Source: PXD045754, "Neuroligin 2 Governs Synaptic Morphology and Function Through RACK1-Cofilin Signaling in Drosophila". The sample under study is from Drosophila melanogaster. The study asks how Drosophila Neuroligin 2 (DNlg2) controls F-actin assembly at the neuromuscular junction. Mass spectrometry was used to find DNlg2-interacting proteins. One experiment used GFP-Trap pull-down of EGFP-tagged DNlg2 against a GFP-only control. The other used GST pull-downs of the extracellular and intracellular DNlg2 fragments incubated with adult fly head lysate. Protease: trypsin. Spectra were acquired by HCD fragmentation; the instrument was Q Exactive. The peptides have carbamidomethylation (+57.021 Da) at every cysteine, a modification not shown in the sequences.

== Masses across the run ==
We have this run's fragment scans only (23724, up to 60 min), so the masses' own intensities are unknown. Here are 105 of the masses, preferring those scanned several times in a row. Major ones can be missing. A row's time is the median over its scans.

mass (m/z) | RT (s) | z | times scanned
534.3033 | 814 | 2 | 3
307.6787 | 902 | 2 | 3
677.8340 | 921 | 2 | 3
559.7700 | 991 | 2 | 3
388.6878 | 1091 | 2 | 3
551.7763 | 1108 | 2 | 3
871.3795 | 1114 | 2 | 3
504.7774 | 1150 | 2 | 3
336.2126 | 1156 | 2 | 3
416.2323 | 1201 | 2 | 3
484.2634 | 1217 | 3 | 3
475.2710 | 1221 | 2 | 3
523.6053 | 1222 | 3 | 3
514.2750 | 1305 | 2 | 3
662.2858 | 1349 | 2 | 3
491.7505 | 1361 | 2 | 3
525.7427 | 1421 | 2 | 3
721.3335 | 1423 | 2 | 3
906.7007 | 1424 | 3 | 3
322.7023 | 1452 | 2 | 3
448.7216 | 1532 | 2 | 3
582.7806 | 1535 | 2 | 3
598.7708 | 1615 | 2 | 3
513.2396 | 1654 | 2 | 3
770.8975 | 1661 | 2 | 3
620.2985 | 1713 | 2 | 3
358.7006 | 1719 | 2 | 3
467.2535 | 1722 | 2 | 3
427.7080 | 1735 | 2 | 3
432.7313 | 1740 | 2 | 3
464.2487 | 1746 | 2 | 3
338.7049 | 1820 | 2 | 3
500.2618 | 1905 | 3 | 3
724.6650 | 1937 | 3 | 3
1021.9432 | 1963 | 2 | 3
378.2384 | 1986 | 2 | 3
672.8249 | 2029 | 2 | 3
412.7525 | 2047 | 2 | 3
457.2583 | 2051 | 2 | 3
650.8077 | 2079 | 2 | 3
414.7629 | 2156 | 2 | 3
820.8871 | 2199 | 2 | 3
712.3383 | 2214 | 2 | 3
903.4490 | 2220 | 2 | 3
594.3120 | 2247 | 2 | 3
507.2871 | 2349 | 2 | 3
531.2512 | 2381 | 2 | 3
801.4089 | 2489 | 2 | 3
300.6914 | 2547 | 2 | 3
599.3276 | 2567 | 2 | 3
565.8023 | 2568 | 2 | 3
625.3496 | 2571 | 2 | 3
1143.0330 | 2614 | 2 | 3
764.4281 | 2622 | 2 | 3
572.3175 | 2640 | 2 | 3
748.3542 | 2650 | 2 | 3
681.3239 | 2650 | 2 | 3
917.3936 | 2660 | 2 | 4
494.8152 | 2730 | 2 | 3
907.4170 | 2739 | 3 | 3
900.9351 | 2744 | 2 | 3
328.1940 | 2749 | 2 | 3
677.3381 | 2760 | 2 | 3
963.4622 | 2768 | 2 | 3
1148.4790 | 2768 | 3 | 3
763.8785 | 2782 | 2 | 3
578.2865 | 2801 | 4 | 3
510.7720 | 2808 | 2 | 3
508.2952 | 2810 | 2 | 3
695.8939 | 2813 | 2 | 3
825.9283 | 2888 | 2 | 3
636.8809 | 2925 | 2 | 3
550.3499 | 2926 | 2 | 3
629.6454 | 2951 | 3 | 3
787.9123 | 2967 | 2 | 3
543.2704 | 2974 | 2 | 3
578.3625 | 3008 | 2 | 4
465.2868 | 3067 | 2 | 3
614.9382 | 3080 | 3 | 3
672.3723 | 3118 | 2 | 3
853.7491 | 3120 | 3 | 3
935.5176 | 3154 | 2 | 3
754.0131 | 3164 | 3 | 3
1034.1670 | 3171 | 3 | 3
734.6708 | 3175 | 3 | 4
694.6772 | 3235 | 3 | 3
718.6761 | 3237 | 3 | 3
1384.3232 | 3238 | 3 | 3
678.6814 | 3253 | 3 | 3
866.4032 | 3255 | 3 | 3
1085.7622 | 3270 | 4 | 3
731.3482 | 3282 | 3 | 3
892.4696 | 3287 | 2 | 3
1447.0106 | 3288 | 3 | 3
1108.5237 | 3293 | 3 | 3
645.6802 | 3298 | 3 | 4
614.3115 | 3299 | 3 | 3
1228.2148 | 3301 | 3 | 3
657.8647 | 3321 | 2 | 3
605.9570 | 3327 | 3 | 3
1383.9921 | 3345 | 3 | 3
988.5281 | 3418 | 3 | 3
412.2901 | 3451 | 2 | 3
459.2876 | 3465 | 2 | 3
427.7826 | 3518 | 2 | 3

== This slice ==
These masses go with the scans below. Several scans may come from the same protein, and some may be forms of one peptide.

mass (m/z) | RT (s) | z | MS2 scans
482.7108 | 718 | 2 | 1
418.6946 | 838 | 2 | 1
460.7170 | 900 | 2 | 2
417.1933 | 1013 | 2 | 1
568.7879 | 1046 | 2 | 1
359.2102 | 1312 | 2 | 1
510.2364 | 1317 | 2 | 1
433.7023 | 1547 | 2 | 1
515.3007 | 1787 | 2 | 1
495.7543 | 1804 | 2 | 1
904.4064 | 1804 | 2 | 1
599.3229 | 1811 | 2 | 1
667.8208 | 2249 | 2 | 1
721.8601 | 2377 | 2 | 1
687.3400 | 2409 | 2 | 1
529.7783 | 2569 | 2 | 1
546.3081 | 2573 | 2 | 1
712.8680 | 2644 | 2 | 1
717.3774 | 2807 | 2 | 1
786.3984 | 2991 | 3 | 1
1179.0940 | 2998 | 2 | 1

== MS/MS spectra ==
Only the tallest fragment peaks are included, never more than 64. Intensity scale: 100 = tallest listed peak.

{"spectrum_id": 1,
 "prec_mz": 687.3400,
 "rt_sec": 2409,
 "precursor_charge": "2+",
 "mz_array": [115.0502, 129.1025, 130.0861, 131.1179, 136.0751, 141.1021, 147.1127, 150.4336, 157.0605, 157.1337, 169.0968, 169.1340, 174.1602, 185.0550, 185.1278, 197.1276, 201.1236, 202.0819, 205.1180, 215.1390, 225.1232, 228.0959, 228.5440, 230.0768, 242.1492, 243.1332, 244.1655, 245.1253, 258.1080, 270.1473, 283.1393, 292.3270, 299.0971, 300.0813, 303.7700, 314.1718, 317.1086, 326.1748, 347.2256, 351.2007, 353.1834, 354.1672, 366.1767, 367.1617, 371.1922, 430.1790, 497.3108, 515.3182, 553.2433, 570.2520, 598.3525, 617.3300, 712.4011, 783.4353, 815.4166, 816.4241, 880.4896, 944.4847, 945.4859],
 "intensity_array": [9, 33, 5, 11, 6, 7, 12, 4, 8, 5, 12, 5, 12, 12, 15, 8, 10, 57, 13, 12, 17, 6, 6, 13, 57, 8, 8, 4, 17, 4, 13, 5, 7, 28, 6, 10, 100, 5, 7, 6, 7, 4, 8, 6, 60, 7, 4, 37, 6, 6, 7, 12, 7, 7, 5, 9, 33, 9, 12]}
Sequences that fit:
1. SNDLPANM[Oxidation]PASLK [99%]
Fragment ions:
| m/z | ion |
|---|---|
| 129.1025 | y1-H2O |
| 130.0861 | y1-NH3 |
| 147.1127 | y1 |
| 185.0550 | b2-NH3 |
| 202.0819 | b2 |
| 283.1393 | internal-PAN |
| 299.0971 | b3-H2O |
| 300.0813 | b3-NH3 |
| 317.1086 | b3 |
| 347.2256 | y3 |
| 497.3108 | y5-H2O |
| 515.3182 | y5 |
| 598.3525 | y6-CH4SO |
| 712.4011 | y7-CH4SO |
| 783.4353 | y8-CH4SO |
| 880.4896 | y9-CH4SO |
| 944.4847 | y9 |

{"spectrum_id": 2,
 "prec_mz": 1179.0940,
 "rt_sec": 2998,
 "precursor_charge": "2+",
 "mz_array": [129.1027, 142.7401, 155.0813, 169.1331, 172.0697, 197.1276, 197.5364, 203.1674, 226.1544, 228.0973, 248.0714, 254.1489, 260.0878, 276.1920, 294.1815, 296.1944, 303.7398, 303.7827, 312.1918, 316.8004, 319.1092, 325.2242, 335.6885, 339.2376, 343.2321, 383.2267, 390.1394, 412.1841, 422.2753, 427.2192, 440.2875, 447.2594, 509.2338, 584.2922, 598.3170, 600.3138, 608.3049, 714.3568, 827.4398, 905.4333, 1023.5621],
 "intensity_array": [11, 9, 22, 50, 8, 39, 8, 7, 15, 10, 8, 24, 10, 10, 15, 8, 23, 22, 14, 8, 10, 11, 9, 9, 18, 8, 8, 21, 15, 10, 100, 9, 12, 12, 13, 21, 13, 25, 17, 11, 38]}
Sequences that fit:
1. SN[Deamidated]GLGPVVSGSTNYPVINCPPVK [90%]
Fragment ions:
| m/z | ion |
|---|---|
| 129.1027 | y1-H2O |
| 254.1489 | internal-GPV |
| 260.0878 | b3 |
| 294.1815 | internal-PPV |
| 296.1944 | internal-PVV |
| 325.2242 | y3-H2O |
| 343.2321 | y3 |
| 383.2267 | internal-PVVS |
| 412.1841 | b5-H2O |
| 422.2753 | y4-H2O |
| 440.2875 | y4 |
| 509.2338 | b6-H2O |
| 600.3138 | y5 |
| 608.3049 | b7-H2O |
| 714.3568 | y6 |
| 827.4398 | y7 |
| 1023.5621 | y9 |

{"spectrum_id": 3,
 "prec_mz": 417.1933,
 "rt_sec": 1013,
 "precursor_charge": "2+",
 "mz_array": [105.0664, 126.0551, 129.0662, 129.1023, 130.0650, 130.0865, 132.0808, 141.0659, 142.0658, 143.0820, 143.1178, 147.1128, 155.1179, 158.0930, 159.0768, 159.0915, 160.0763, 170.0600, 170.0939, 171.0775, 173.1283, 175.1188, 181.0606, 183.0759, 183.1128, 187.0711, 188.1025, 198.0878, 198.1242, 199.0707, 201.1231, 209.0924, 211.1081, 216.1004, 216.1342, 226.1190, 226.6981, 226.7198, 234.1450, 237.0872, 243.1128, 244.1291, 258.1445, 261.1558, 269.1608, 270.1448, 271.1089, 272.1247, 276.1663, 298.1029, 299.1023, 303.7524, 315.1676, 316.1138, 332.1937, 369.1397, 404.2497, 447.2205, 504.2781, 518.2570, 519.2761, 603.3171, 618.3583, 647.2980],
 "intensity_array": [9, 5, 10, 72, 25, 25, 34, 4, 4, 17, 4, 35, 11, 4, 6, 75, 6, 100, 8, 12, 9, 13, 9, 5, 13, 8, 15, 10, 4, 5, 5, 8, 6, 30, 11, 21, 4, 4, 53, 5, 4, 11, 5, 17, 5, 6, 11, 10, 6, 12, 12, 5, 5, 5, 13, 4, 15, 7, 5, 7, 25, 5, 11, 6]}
Sequences that fit:
1. WEADANK [99%]
Fragment ions:
| m/z | ion |
|---|---|
| 129.1023 | y1-H2O |
| 130.0865 | y1-NH3 |
| 147.1128 | y1 |
| 159.0915 | imm W |
| 244.1291 | y2-NH3 |
| 261.1558 | y2 |
| 298.1029 | internal-EAD-H2O |
| 315.1676 | y3-NH3 |
| 316.1138 | internal-EAD |
| 332.1937 | y3 |
| 447.2205 | y4 |
| 518.2570 | y5 |
| 647.2980 | y6 |

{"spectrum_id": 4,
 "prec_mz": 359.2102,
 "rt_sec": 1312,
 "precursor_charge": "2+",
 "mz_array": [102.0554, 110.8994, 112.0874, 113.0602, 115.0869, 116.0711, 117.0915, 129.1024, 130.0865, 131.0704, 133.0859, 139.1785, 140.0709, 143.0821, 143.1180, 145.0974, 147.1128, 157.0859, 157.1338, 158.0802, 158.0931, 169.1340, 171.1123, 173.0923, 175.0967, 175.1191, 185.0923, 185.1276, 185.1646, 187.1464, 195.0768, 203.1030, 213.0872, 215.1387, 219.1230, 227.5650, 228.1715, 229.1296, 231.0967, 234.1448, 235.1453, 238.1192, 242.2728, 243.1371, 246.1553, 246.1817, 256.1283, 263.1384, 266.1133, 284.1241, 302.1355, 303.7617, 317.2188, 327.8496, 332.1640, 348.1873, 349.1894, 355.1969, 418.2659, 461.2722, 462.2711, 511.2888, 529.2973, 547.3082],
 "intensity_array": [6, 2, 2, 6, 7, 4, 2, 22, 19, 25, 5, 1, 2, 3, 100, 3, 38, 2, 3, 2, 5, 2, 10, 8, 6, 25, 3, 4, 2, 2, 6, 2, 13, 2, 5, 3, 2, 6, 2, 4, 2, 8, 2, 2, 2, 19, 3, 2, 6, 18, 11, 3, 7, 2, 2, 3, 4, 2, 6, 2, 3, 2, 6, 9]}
Sequences that fit:
1. GLETAVK [98%]
Fragment ions:
| m/z | ion |
|---|---|
| 102.0554 | imm E |
| 129.1024 | y1-H2O |
| 130.0865 | y1-NH3 |
| 143.1180 | a2 |
| 145.0974 | internal-TA-CO |
| 147.1128 | y1 |
| 171.1123 | b2 |
| 173.0923 | internal-TA |
| 203.1030 | internal-ET-CO |
| 213.0872 | internal-ET-H2O |
| 228.1715 | y2-H2O |
| 231.0967 | internal-ET |
| 246.1817 | y2 |
| 284.1241 | internal-ETA-H2O |
| 302.1355 | internal-ETA |
| 317.2188 | y3 |
| 418.2659 | y4 |
| 529.2973 | y5-H2O |
| 547.3082 | y5 |

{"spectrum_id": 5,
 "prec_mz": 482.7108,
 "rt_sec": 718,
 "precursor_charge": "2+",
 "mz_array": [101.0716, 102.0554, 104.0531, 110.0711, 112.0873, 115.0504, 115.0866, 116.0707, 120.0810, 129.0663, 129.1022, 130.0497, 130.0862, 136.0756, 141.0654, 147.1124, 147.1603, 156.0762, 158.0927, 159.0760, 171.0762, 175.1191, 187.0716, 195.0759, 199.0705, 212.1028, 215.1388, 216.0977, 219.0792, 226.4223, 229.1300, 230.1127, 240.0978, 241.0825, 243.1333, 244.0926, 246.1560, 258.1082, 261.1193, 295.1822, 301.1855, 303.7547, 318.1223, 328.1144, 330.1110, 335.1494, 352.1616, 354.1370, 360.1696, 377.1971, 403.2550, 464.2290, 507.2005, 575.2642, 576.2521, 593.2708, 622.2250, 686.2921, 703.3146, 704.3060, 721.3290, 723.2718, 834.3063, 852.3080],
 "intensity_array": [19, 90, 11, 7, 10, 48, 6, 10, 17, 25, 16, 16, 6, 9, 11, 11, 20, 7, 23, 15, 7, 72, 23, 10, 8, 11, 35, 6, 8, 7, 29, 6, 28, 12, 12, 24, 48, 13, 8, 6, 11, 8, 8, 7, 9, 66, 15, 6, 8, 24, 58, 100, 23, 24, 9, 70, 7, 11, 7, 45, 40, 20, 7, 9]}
Sequences that fit:
1. GGEQESMAR [99%]
Fragment ions:
| m/z | ion |
|---|---|
| 101.0716 | imm Q |
| 102.0554 | imm E |
| 104.0531 | imm M |
| 112.0873 | imm R-NH3 |
| 115.0504 | b2 |
| 158.0927 | y1-NH3 |
| 159.0760 | internal-GE-CO |
| 175.1191 | y1 |
| 187.0716 | internal-GE |
| 216.0977 | a3 |
| 219.0792 | internal-SM |
| 229.1300 | y2-NH3 |
| 230.1127 | internal-EQ-CO |
| 240.0978 | internal-EQ-H2O |
| 244.0926 | b3 |
| 246.1560 | y2 |
| 258.1082 | internal-EQ |
| 352.1616 | y6-H2O(2+) |
| 354.1370 | b4-H2O |
| 360.1696 | y3-NH3 |
| 377.1971 | y3 |
| 464.2290 | y4 |
| 575.2642 | y5-H2O |
| 593.2708 | y5 |
| 703.3146 | y6-H2O |
| 704.3060 | y6-NH3 |
| 721.3290 | y6 |

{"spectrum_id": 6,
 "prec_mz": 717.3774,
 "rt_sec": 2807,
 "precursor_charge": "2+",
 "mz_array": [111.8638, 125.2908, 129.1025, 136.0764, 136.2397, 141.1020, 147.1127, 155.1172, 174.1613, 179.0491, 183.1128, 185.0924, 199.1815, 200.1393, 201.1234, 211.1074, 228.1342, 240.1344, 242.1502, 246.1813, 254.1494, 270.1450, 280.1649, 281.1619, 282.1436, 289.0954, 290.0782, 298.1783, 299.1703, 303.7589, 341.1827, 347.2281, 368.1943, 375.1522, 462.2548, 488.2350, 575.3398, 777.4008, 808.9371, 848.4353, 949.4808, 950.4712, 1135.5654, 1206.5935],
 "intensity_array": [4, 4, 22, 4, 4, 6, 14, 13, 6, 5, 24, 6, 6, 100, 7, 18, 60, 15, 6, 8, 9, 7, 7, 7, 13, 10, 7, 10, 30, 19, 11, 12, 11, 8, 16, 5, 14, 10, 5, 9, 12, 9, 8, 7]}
Sequences that fit:
1. NLASVTASDLDTVK [99%]
Fragment ions:
| m/z | ion |
|---|---|
| 129.1025 | y1-H2O |
| 147.1127 | y1 |
| 183.1128 | internal-VT-H2O |
| 200.1393 | a2 |
| 201.1234 | internal-VT |
| 211.1074 | b2-NH3 |
| 228.1342 | b2 |
| 246.1813 | y2 |
| 281.1619 | b3-H2O |
| 282.1436 | b3-NH3 |
| 299.1703 | b3 |
| 347.2281 | y3 |
| 368.1943 | b4-H2O |
| 375.1522 | internal-TASD |
| 462.2548 | y4 |
| 575.3398 | y5 |
| 777.4008 | y7 |
| 848.4353 | y8 |
| 949.4808 | y9 |

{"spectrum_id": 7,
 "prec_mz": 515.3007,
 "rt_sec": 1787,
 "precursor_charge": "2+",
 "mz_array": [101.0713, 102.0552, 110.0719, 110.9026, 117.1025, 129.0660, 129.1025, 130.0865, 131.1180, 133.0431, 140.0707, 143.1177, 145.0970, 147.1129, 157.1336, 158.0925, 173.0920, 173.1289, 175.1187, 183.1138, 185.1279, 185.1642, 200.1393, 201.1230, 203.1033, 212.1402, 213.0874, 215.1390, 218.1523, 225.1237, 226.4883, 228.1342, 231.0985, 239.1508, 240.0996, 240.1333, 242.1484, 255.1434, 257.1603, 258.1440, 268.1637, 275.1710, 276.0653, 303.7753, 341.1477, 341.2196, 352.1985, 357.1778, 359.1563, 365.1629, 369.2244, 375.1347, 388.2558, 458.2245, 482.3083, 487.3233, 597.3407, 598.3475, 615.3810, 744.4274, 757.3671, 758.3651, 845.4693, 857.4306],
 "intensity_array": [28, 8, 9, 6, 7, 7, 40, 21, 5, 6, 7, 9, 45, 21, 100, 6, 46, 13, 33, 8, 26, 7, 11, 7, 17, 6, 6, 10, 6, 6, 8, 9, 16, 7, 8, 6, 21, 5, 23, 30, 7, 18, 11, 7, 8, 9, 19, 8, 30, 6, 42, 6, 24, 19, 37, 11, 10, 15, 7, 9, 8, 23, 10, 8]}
Sequences that fit:
1. ALTEQVIQK [99%]
Fragment ions:
| m/z | ion |
|---|---|
| 101.0713 | imm Q |
| 102.0552 | imm E |
| 129.1025 | y1-H2O |
| 130.0865 | y1-NH3 |
| 147.1129 | y1 |
| 157.1336 | a2 |
| 185.1279 | b2 |
| 257.1603 | y2-H2O |
| 258.1440 | y2-NH3 |
| 268.1637 | b3-H2O |
| 275.1710 | y2 |
| 341.1477 | internal-TEQ-H2O |
| 341.2196 | internal-QVI |
| 357.1778 | internal-EQV |
| 359.1563 | internal-TEQ |
| 388.2558 | y3 |
| 458.2245 | internal-TEQV |
| 487.3233 | y4 |
| 598.3475 | y5-NH3 |
| 615.3810 | y5 |
| 744.4274 | y6 |
| 845.4693 | y7 |

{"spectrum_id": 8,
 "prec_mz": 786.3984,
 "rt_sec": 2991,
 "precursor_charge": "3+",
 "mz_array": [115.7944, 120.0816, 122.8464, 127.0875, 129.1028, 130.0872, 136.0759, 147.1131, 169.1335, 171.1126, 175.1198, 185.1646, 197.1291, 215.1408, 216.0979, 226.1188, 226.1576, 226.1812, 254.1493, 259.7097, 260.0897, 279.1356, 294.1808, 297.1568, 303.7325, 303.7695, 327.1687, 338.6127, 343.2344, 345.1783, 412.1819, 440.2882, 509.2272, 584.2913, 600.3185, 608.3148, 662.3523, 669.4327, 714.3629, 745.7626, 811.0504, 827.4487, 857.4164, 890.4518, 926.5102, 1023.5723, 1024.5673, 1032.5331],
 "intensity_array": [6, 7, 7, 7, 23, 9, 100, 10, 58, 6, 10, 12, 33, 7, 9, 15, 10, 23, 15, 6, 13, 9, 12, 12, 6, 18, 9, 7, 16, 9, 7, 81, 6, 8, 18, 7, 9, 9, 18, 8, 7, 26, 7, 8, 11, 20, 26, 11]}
Same neutral mass as scan 2, at another charge and at about the same time. Recurring here: that scan's b3, y3, y4, y5, y6, y7 and y9.
Sequences that fit:
1. SN[Deamidated]GLGPVVSGSTNYPVINCPPVK [90%]
Fragment ions:
| m/z | ion |
|---|---|
| 129.1028 | y1-H2O |
| 130.0872 | y1-NH3 |
| 136.0759 | imm Y |
| 147.1131 | y1 |
| 169.1335 | internal-PV-CO |
| 171.1126 | internal-GL |
| 197.1291 | internal-PV |
| 216.0979 | internal-TN |
| 254.1493 | internal-GPV |
| 260.0897 | b3 |
| 294.1808 | internal-PPV |
| 343.2344 | y3 |
| 412.1819 | b5-H2O |
| 440.2882 | y4 |
| 584.2913 | internal-PVINC |
| 600.3185 | y5 |
| 714.3629 | y6 |
| 827.4487 | y7 |
| 926.5102 | y8 |
| 1023.5723 | y9 |

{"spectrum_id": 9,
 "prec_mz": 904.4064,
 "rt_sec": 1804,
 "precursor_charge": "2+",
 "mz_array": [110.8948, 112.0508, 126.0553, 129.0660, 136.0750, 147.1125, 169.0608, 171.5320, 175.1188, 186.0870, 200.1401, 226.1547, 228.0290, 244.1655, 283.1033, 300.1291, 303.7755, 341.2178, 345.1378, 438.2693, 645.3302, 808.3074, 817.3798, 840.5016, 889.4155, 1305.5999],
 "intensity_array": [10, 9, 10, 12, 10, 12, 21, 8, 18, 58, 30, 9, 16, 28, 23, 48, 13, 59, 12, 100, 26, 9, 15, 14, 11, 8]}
Sequences that fit:
1. GQNIYNCDYNQPPPK [90%]
Fragment ions:
| m/z | ion |
|---|---|
| 136.0750 | imm Y |
| 147.1125 | y1 |
| 169.0608 | b2-NH3 |
| 186.0870 | b2 |
| 226.1547 | y2-H2O |
| 244.1655 | y2 |
| 283.1033 | b3-NH3 |
| 300.1291 | b3 |
| 341.2178 | y3 |
| 438.2693 | y4 |

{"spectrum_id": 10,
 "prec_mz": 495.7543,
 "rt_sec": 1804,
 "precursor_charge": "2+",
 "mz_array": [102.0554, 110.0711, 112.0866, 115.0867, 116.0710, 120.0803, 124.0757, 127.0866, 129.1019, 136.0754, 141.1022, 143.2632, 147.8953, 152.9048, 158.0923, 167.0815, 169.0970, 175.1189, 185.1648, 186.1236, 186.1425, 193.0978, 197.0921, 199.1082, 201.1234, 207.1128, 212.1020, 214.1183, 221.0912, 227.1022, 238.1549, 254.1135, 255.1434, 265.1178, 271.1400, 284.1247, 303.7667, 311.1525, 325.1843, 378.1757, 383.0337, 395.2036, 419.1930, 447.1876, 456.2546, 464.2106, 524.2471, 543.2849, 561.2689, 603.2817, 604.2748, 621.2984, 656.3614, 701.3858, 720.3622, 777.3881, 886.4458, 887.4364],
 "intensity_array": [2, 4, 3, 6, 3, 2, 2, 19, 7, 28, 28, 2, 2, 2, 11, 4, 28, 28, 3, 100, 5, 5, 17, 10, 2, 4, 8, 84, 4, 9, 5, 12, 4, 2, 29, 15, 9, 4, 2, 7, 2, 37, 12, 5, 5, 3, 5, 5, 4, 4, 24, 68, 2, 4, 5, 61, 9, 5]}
Sequences that fit:
1. NVGVPEGYR [99%]
Fragment ions:
| m/z | ion |
|---|---|
| 102.0554 | imm E |
| 112.0866 | imm R-NH3 |
| 136.0754 | imm Y |
| 158.0923 | y1-NH3 |
| 175.1189 | y1 |
| 186.1236 | a2 |
| 193.0978 | internal-GY-CO |
| 197.0921 | b2-NH3 |
| 199.1082 | internal-PE-CO |
| 214.1183 | b2 |
| 221.0912 | internal-GY |
| 227.1022 | internal-PE |
| 254.1135 | b3-NH3 |
| 271.1400 | b3 |
| 284.1247 | internal-PEG |
| 311.1525 | y5(2+) |
| 378.1757 | y3-NH3 |
| 395.2036 | y3 |
| 447.1876 | internal-PEGY |
| 524.2471 | y4 |
| 603.2817 | y5-H2O |
| 604.2748 | y5-NH3 |
| 621.2984 | y5 |
| 720.3622 | y6 |
| 777.3881 | y7 |

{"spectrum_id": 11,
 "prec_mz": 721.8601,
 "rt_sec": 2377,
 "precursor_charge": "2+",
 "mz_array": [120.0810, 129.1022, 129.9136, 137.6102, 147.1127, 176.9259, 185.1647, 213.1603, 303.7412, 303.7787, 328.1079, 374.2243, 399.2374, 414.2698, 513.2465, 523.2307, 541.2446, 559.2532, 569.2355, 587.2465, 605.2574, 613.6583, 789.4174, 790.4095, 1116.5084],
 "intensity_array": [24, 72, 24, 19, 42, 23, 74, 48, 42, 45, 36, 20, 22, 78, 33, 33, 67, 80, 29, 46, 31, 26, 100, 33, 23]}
Sequences that fit:
1. VLNPDDPYDGPIK [85%]
2. something else [15%]
Fragment ions:
| m/z | ion |
|---|---|
| 129.1022 | y1-H2O |
| 147.1127 | y1 |
| 185.1647 | a2 |
| 213.1603 | b2 |
| 414.2698 | y4 |
| 789.4174 | y7 |
| 1116.5084 | y10 |

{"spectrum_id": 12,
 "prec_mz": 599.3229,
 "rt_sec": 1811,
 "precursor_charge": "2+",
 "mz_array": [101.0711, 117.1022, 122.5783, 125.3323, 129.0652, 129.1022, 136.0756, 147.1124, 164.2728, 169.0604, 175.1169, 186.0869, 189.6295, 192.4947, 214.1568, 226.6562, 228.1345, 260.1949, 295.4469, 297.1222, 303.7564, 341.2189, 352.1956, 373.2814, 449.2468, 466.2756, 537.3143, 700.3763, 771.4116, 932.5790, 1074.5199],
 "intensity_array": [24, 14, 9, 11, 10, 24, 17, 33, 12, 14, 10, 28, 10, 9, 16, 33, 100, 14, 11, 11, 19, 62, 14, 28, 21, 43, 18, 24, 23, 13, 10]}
Sequences that fit: unassigned

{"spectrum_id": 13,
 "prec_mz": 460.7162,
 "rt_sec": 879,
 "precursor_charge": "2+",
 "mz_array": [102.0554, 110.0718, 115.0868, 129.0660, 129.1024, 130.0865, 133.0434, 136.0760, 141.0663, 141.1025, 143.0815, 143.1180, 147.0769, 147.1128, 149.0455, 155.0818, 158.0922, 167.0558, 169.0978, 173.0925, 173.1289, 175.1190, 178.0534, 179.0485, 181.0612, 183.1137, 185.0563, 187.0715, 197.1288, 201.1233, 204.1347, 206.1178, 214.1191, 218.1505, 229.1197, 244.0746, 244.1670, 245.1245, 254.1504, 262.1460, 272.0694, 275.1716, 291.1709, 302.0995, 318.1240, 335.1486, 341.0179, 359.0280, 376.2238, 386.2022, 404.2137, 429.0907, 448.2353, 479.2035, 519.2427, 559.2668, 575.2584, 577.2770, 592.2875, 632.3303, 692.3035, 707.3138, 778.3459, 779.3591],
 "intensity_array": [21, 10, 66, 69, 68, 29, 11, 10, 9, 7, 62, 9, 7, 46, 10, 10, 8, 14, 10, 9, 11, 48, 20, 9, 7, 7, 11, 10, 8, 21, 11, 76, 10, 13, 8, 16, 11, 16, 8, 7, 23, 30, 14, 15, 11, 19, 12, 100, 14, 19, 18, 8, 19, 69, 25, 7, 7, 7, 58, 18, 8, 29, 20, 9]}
Sequences that fit:
1. AAADIGCSR [99%]
Fragment ions:
| m/z | ion |
|---|---|
| 115.0868 | a2 |
| 133.0434 | imm C(cam) |
| 143.0815 | b2 |
| 158.0922 | y1-NH3 |
| 175.1190 | y1 |
| 214.1191 | b3 |
| 245.1245 | y2-NH3 |
| 479.2035 | y4 |
| 575.2584 | y5-NH3 |
| 592.2875 | y5 |
| 707.3138 | y6 |
| 778.3459 | y7 |

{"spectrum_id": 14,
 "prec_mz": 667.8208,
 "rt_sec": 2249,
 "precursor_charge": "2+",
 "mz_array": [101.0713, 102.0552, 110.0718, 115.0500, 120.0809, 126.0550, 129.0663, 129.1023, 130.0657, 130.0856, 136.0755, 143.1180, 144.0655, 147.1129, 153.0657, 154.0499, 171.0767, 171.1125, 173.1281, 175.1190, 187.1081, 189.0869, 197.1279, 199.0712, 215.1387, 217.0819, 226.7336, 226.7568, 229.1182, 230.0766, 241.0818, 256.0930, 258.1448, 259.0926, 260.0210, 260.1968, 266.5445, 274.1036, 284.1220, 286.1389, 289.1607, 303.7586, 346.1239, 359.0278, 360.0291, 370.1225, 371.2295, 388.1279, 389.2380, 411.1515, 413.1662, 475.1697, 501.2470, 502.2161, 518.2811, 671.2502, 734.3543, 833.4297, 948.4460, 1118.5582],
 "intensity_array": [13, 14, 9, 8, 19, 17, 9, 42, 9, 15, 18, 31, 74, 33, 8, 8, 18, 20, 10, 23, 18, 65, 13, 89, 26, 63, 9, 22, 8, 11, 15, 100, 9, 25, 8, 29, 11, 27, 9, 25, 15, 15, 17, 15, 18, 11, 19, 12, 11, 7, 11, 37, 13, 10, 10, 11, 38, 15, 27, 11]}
Sequences that fit:
1. DTGLDVSEEEIK [99%]
Fragment ions:
| m/z | ion |
|---|---|
| 102.0552 | imm E |
| 129.1023 | y1-H2O |
| 130.0856 | y1-NH3 |
| 143.1180 | internal-GL-CO |
| 147.1129 | y1 |
| 171.1125 | internal-GL |
| 187.1081 | internal-VS |
| 189.0869 | a2 |
| 199.0712 | b2-H2O |
| 217.0819 | b2 |
| 229.1182 | internal-LD |
| 241.0818 | internal-EE-H2O |
| 256.0930 | b3-H2O |
| 259.0926 | internal-EE |
| 260.1968 | y2 |
| 274.1036 | b3 |
| 286.1389 | internal-GLD |
| 346.1239 | internal-SEE |
| 371.2295 | y3-H2O |
| 389.2380 | y3 |
| 475.1697 | internal-SEEE |
| 502.2161 | b5 |
| 518.2811 | y4 |
| 734.3543 | y6 |
| 833.4297 | y7 |
| 948.4460 | y8 |
| 1118.5582 | y10 |

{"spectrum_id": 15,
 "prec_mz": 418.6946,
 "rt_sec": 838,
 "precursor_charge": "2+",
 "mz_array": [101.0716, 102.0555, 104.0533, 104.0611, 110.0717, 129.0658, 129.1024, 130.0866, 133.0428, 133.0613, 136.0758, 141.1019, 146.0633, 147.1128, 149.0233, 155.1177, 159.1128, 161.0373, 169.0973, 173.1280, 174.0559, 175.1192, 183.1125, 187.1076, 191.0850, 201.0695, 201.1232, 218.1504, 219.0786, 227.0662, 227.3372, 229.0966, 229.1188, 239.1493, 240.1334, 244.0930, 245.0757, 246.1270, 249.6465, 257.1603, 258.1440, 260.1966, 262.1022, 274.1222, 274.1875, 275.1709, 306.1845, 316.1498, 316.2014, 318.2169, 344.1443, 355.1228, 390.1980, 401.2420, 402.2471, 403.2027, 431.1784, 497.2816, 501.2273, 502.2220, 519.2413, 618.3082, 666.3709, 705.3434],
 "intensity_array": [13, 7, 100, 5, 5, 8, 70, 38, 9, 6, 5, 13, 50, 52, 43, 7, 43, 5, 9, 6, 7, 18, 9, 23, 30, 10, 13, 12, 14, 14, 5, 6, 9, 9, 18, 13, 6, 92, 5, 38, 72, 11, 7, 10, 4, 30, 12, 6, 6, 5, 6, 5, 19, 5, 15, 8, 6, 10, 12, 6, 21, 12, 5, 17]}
Sequences that fit:
1. MSVEDQK [99%]
Fragment ions:
| m/z | ion |
|---|---|
| 101.0716 | imm Q |
| 102.0555 | imm E |
| 104.0533 | imm M |
| 129.1024 | y1-H2O |
| 130.0866 | y1-NH3 |
| 147.1128 | y1 |
| 191.0850 | a2 |
| 201.0695 | b2-H2O |
| 219.0786 | b2 |
| 257.1603 | y2-H2O |
| 258.1440 | y2-NH3 |
| 275.1709 | y2 |
| 316.1498 | internal-SVE |
| 344.1443 | internal-VED |
| 390.1980 | y3 |
| 431.1784 | internal-SVED |
| 501.2273 | y4-H2O |
| 519.2413 | y4 |
| 618.3082 | y5 |
| 705.3434 | y6 |

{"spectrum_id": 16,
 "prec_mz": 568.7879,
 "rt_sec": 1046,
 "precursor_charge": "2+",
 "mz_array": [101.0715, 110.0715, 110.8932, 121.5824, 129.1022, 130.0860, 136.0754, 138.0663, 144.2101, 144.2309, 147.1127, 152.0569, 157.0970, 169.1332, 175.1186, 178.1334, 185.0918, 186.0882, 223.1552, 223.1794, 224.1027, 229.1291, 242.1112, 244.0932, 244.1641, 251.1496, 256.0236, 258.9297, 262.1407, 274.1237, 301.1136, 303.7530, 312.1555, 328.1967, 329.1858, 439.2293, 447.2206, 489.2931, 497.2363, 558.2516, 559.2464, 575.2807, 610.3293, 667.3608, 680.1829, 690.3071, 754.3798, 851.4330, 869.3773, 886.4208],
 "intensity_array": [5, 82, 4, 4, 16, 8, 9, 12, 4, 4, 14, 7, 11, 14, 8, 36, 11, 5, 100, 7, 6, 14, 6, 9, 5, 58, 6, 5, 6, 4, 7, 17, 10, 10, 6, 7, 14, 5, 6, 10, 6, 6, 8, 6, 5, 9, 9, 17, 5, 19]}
Sequences that fit:
1. HLPVDQGQDK [99%]
Fragment ions:
| m/z | ion |
|---|---|
| 101.0715 | imm Q |
| 110.0715 | imm H |
| 129.1022 | y1-H2O |
| 130.0860 | y1-NH3 |
| 147.1127 | y1 |
| 186.0882 | internal-QG |
| 223.1552 | a2 |
| 244.0932 | internal-DQ |
| 251.1496 | b2 |
| 262.1407 | y2 |
| 301.1136 | internal-DQG |
| 312.1555 | internal-PVD |
| 447.2206 | y4 |
| 497.2363 | internal-PVDQG |
| 558.2516 | y5-NH3 |
| 575.2807 | y5 |
| 690.3071 | y6 |
| 886.4208 | y8 |

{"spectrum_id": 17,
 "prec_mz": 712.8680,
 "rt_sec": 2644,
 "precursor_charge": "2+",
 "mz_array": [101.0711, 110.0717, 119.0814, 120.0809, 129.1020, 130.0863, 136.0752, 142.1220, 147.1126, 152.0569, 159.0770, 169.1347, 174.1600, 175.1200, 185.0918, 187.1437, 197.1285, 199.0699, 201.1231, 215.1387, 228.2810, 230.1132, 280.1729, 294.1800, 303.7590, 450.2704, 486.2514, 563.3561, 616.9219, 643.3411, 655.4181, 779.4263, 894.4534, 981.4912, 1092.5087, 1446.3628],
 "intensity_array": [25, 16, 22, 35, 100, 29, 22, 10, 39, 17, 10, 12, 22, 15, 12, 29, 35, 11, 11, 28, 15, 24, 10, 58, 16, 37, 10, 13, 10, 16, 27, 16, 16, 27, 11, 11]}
Sequences that fit:
1. ITTQSDSELGVFK [99%]
Fragment ions:
| m/z | ion |
|---|---|
| 101.0711 | imm Q |
| 120.0809 | imm F |
| 129.1020 | y1-H2O |
| 130.0863 | y1-NH3 |
| 147.1126 | y1 |
| 187.1437 | a2 |
| 197.1285 | b2-H2O |
| 215.1387 | b2 |
| 230.1132 | internal-TQ |
| 294.1800 | y2 |
| 450.2704 | y4 |
| 563.3561 | y5 |
| 779.4263 | y7 |
| 894.4534 | y8 |
| 981.4912 | y9 |
| 1092.5087 | y10-NH3 |

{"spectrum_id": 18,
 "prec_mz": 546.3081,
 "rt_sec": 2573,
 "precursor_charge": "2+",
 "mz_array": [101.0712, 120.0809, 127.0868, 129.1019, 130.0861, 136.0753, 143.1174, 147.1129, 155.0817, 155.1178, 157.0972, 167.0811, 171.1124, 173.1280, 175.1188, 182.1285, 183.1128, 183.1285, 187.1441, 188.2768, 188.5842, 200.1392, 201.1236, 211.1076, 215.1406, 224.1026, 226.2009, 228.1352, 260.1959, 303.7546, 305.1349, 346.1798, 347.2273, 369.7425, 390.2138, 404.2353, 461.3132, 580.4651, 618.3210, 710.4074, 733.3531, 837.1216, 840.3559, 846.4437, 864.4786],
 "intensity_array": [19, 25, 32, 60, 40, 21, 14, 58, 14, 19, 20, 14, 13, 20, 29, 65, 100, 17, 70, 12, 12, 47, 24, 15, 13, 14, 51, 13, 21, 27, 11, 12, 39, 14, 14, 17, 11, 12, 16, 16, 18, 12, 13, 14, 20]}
Sequences that fit:
1. QVGPSYLSIK [99%]
Fragment ions:
| m/z | ion |
|---|---|
| 101.0712 | a1 |
| 129.1019 | y1-H2O |
| 130.0861 | y1-NH3 |
| 136.0753 | imm Y |
| 147.1129 | y1 |
| 200.1392 | a2 |
| 211.1076 | b2-NH3 |
| 228.1352 | b2 |
| 260.1959 | y2 |
| 347.2273 | y3 |
| 404.2353 | y7(2+) |
| 710.4074 | y6 |
| 864.4786 | y8 |

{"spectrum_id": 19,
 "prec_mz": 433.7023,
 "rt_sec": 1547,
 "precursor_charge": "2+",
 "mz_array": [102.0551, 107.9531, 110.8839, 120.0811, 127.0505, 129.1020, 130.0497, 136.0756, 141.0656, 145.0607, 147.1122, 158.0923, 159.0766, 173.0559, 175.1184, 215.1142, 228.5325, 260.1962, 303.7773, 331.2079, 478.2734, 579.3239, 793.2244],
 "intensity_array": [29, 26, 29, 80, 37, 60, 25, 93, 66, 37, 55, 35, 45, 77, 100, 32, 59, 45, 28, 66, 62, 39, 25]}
Sequences that fit:
1. DGDTFVGR [99%]
Fragment ions:
| m/z | ion |
|---|---|
| 120.0811 | imm F |
| 145.0607 | a2 |
| 158.0923 | y1-NH3 |
| 173.0559 | b2 |
| 175.1184 | y1 |
| 215.1142 | y2-NH3 |
| 331.2079 | y3 |
| 478.2734 | y4 |
| 579.3239 | y5 |

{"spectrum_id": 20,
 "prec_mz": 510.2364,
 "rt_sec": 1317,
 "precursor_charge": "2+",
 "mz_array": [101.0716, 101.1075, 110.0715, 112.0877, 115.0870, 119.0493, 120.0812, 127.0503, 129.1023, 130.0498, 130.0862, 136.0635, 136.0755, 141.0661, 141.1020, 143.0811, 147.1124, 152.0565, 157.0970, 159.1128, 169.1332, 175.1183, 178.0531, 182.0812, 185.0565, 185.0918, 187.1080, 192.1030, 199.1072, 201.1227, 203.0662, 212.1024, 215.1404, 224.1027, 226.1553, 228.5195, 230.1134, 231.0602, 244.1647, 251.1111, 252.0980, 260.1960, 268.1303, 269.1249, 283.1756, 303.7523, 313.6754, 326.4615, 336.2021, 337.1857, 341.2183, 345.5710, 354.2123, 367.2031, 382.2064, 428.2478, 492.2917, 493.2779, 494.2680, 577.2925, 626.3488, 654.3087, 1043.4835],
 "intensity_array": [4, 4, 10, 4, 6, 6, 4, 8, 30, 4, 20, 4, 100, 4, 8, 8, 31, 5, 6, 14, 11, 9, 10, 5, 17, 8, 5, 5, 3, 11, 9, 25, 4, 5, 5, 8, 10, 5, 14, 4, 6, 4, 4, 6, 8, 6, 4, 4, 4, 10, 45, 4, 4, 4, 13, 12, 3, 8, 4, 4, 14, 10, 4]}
Sequences that fit:
1. DDYPTSPPK [99%]
Fragment ions:
| m/z | ion |
|---|---|
| 101.1075 | imm K |
| 129.1023 | y1-H2O |
| 130.0862 | y1-NH3 |
| 136.0755 | imm Y |
| 147.1124 | y1 |
| 203.0662 | a2 |
| 226.1553 | y2-H2O |
| 231.0602 | b2 |
| 244.1647 | y2 |
| 313.6754 | y6(2+) |
| 341.2183 | y3 |
| 428.2478 | y4 |
| 626.3488 | y6 |

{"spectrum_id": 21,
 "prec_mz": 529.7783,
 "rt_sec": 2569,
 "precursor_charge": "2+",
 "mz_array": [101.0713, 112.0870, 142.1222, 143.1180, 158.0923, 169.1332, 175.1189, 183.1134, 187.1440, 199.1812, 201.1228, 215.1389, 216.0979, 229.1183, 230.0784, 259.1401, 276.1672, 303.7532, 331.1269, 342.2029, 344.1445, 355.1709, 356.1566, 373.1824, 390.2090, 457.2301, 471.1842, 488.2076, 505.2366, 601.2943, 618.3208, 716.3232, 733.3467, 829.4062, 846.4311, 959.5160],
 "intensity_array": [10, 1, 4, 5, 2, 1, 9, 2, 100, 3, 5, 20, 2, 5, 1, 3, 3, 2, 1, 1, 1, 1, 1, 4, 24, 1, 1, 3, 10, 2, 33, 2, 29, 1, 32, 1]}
Sequences that fit:
1. RHFIDNTR [99%]
Fragment ions:
| m/z | ion |
|---|---|
| 112.0870 | imm R-NH3 |
| 158.0923 | y1-NH3 |
| 175.1189 | y1 |
| 259.1401 | y2-NH3 |
| 276.1672 | y2 |
| 331.1269 | internal-DNT |
| 373.1824 | y3-NH3 |
| 390.2090 | y3 |
| 488.2076 | y4-NH3 |
| 505.2366 | y4 |
| 601.2943 | y5-NH3 |
| 618.3208 | y5 |

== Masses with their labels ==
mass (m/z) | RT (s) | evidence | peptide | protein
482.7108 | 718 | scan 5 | GGEQESMAR | Srp54k
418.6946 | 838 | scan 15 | MSVEDQK | Fatty acyl-CoA reductase (Q9VG87)
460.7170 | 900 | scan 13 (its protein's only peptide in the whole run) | AAADIGCSR | Arginine-hydroxylase NDUFAF5, mitochondrial (Q7K1S1) (rests on one peptide)
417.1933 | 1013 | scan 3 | WEADANK | GH25425p (Q9VK60)
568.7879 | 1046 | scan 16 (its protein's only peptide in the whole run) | HLPVDQGQDK | Sec24CD (rests on one peptide)
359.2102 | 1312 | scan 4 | GLETAVK | Mtpalpha
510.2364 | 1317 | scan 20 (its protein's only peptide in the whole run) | DDYPTSPPK | lwr (rests on one peptide)
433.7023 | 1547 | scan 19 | DGDTFVGR | CG7409 (Q9VSA9)
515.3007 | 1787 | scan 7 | ALTEQVIQK | Fatty acyl-CoA reductase (Q9VG87)
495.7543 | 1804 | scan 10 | NVGVPEGYR | Paics
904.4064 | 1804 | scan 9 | GQNIYNCDYNQPPPK | nrv2
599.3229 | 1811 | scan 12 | not assigned | -
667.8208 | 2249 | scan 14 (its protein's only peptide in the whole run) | DTGLDVSEEEIK | GH08978p (Q86PF4) (rests on one peptide)
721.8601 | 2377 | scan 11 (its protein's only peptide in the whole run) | VLNPDDPYDGPIK | AspRS-m (rests on one peptide)
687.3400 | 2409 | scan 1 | SNDLPANM[Oxidation]PASLK | nrv2
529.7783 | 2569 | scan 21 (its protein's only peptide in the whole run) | RHFIDNTR | Syx6 (rests on one peptide)
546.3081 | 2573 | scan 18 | QVGPSYLSIK | CG7409 (Q9VSA9)
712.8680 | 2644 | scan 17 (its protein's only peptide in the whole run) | ITTQSDSELGVFK | sls (or a close relative) (rests on one peptide)
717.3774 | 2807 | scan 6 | NLASVTASDLDTVK | Paics
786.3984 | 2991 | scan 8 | SN[Deamidated]GLGPVVSGSTNYPVINCPPVK | Paics
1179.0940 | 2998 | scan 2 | SN[Deamidated]GLGPVVSGSTNYPVINCPPVK | Paics

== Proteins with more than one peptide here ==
- Scans 1 and 9: 2 peptides of Sodium/potassium-transporting ATPase subunit beta-2 (nrv2, Q24048). These scans cover residues 147-161 and 208-220 of its 323 residues.
- Scans 2, 6, 8 and 10: 3 peptides of Bifunctional phosphoribosylaminoimidazole carboxylase/phosphoribosylaminoimidazole succinocarboxamide synthetase (Paics, Q9I7S8). These scans cover residues 117-125, 237-250 and 335-357 of its 429 residues.
- Scans 7 and 15: 2 peptides of Fatty acyl-CoA reductase (CG32919, Q9VG87). These scans cover residues 211-219 and 419-425 of its 502 residues.
- Scans 18 and 19: 2 peptides of CG7409 (Dmel\CG7409, Q9VSA9). These scans cover residues 92-99 and 144-153 of its 154 residues.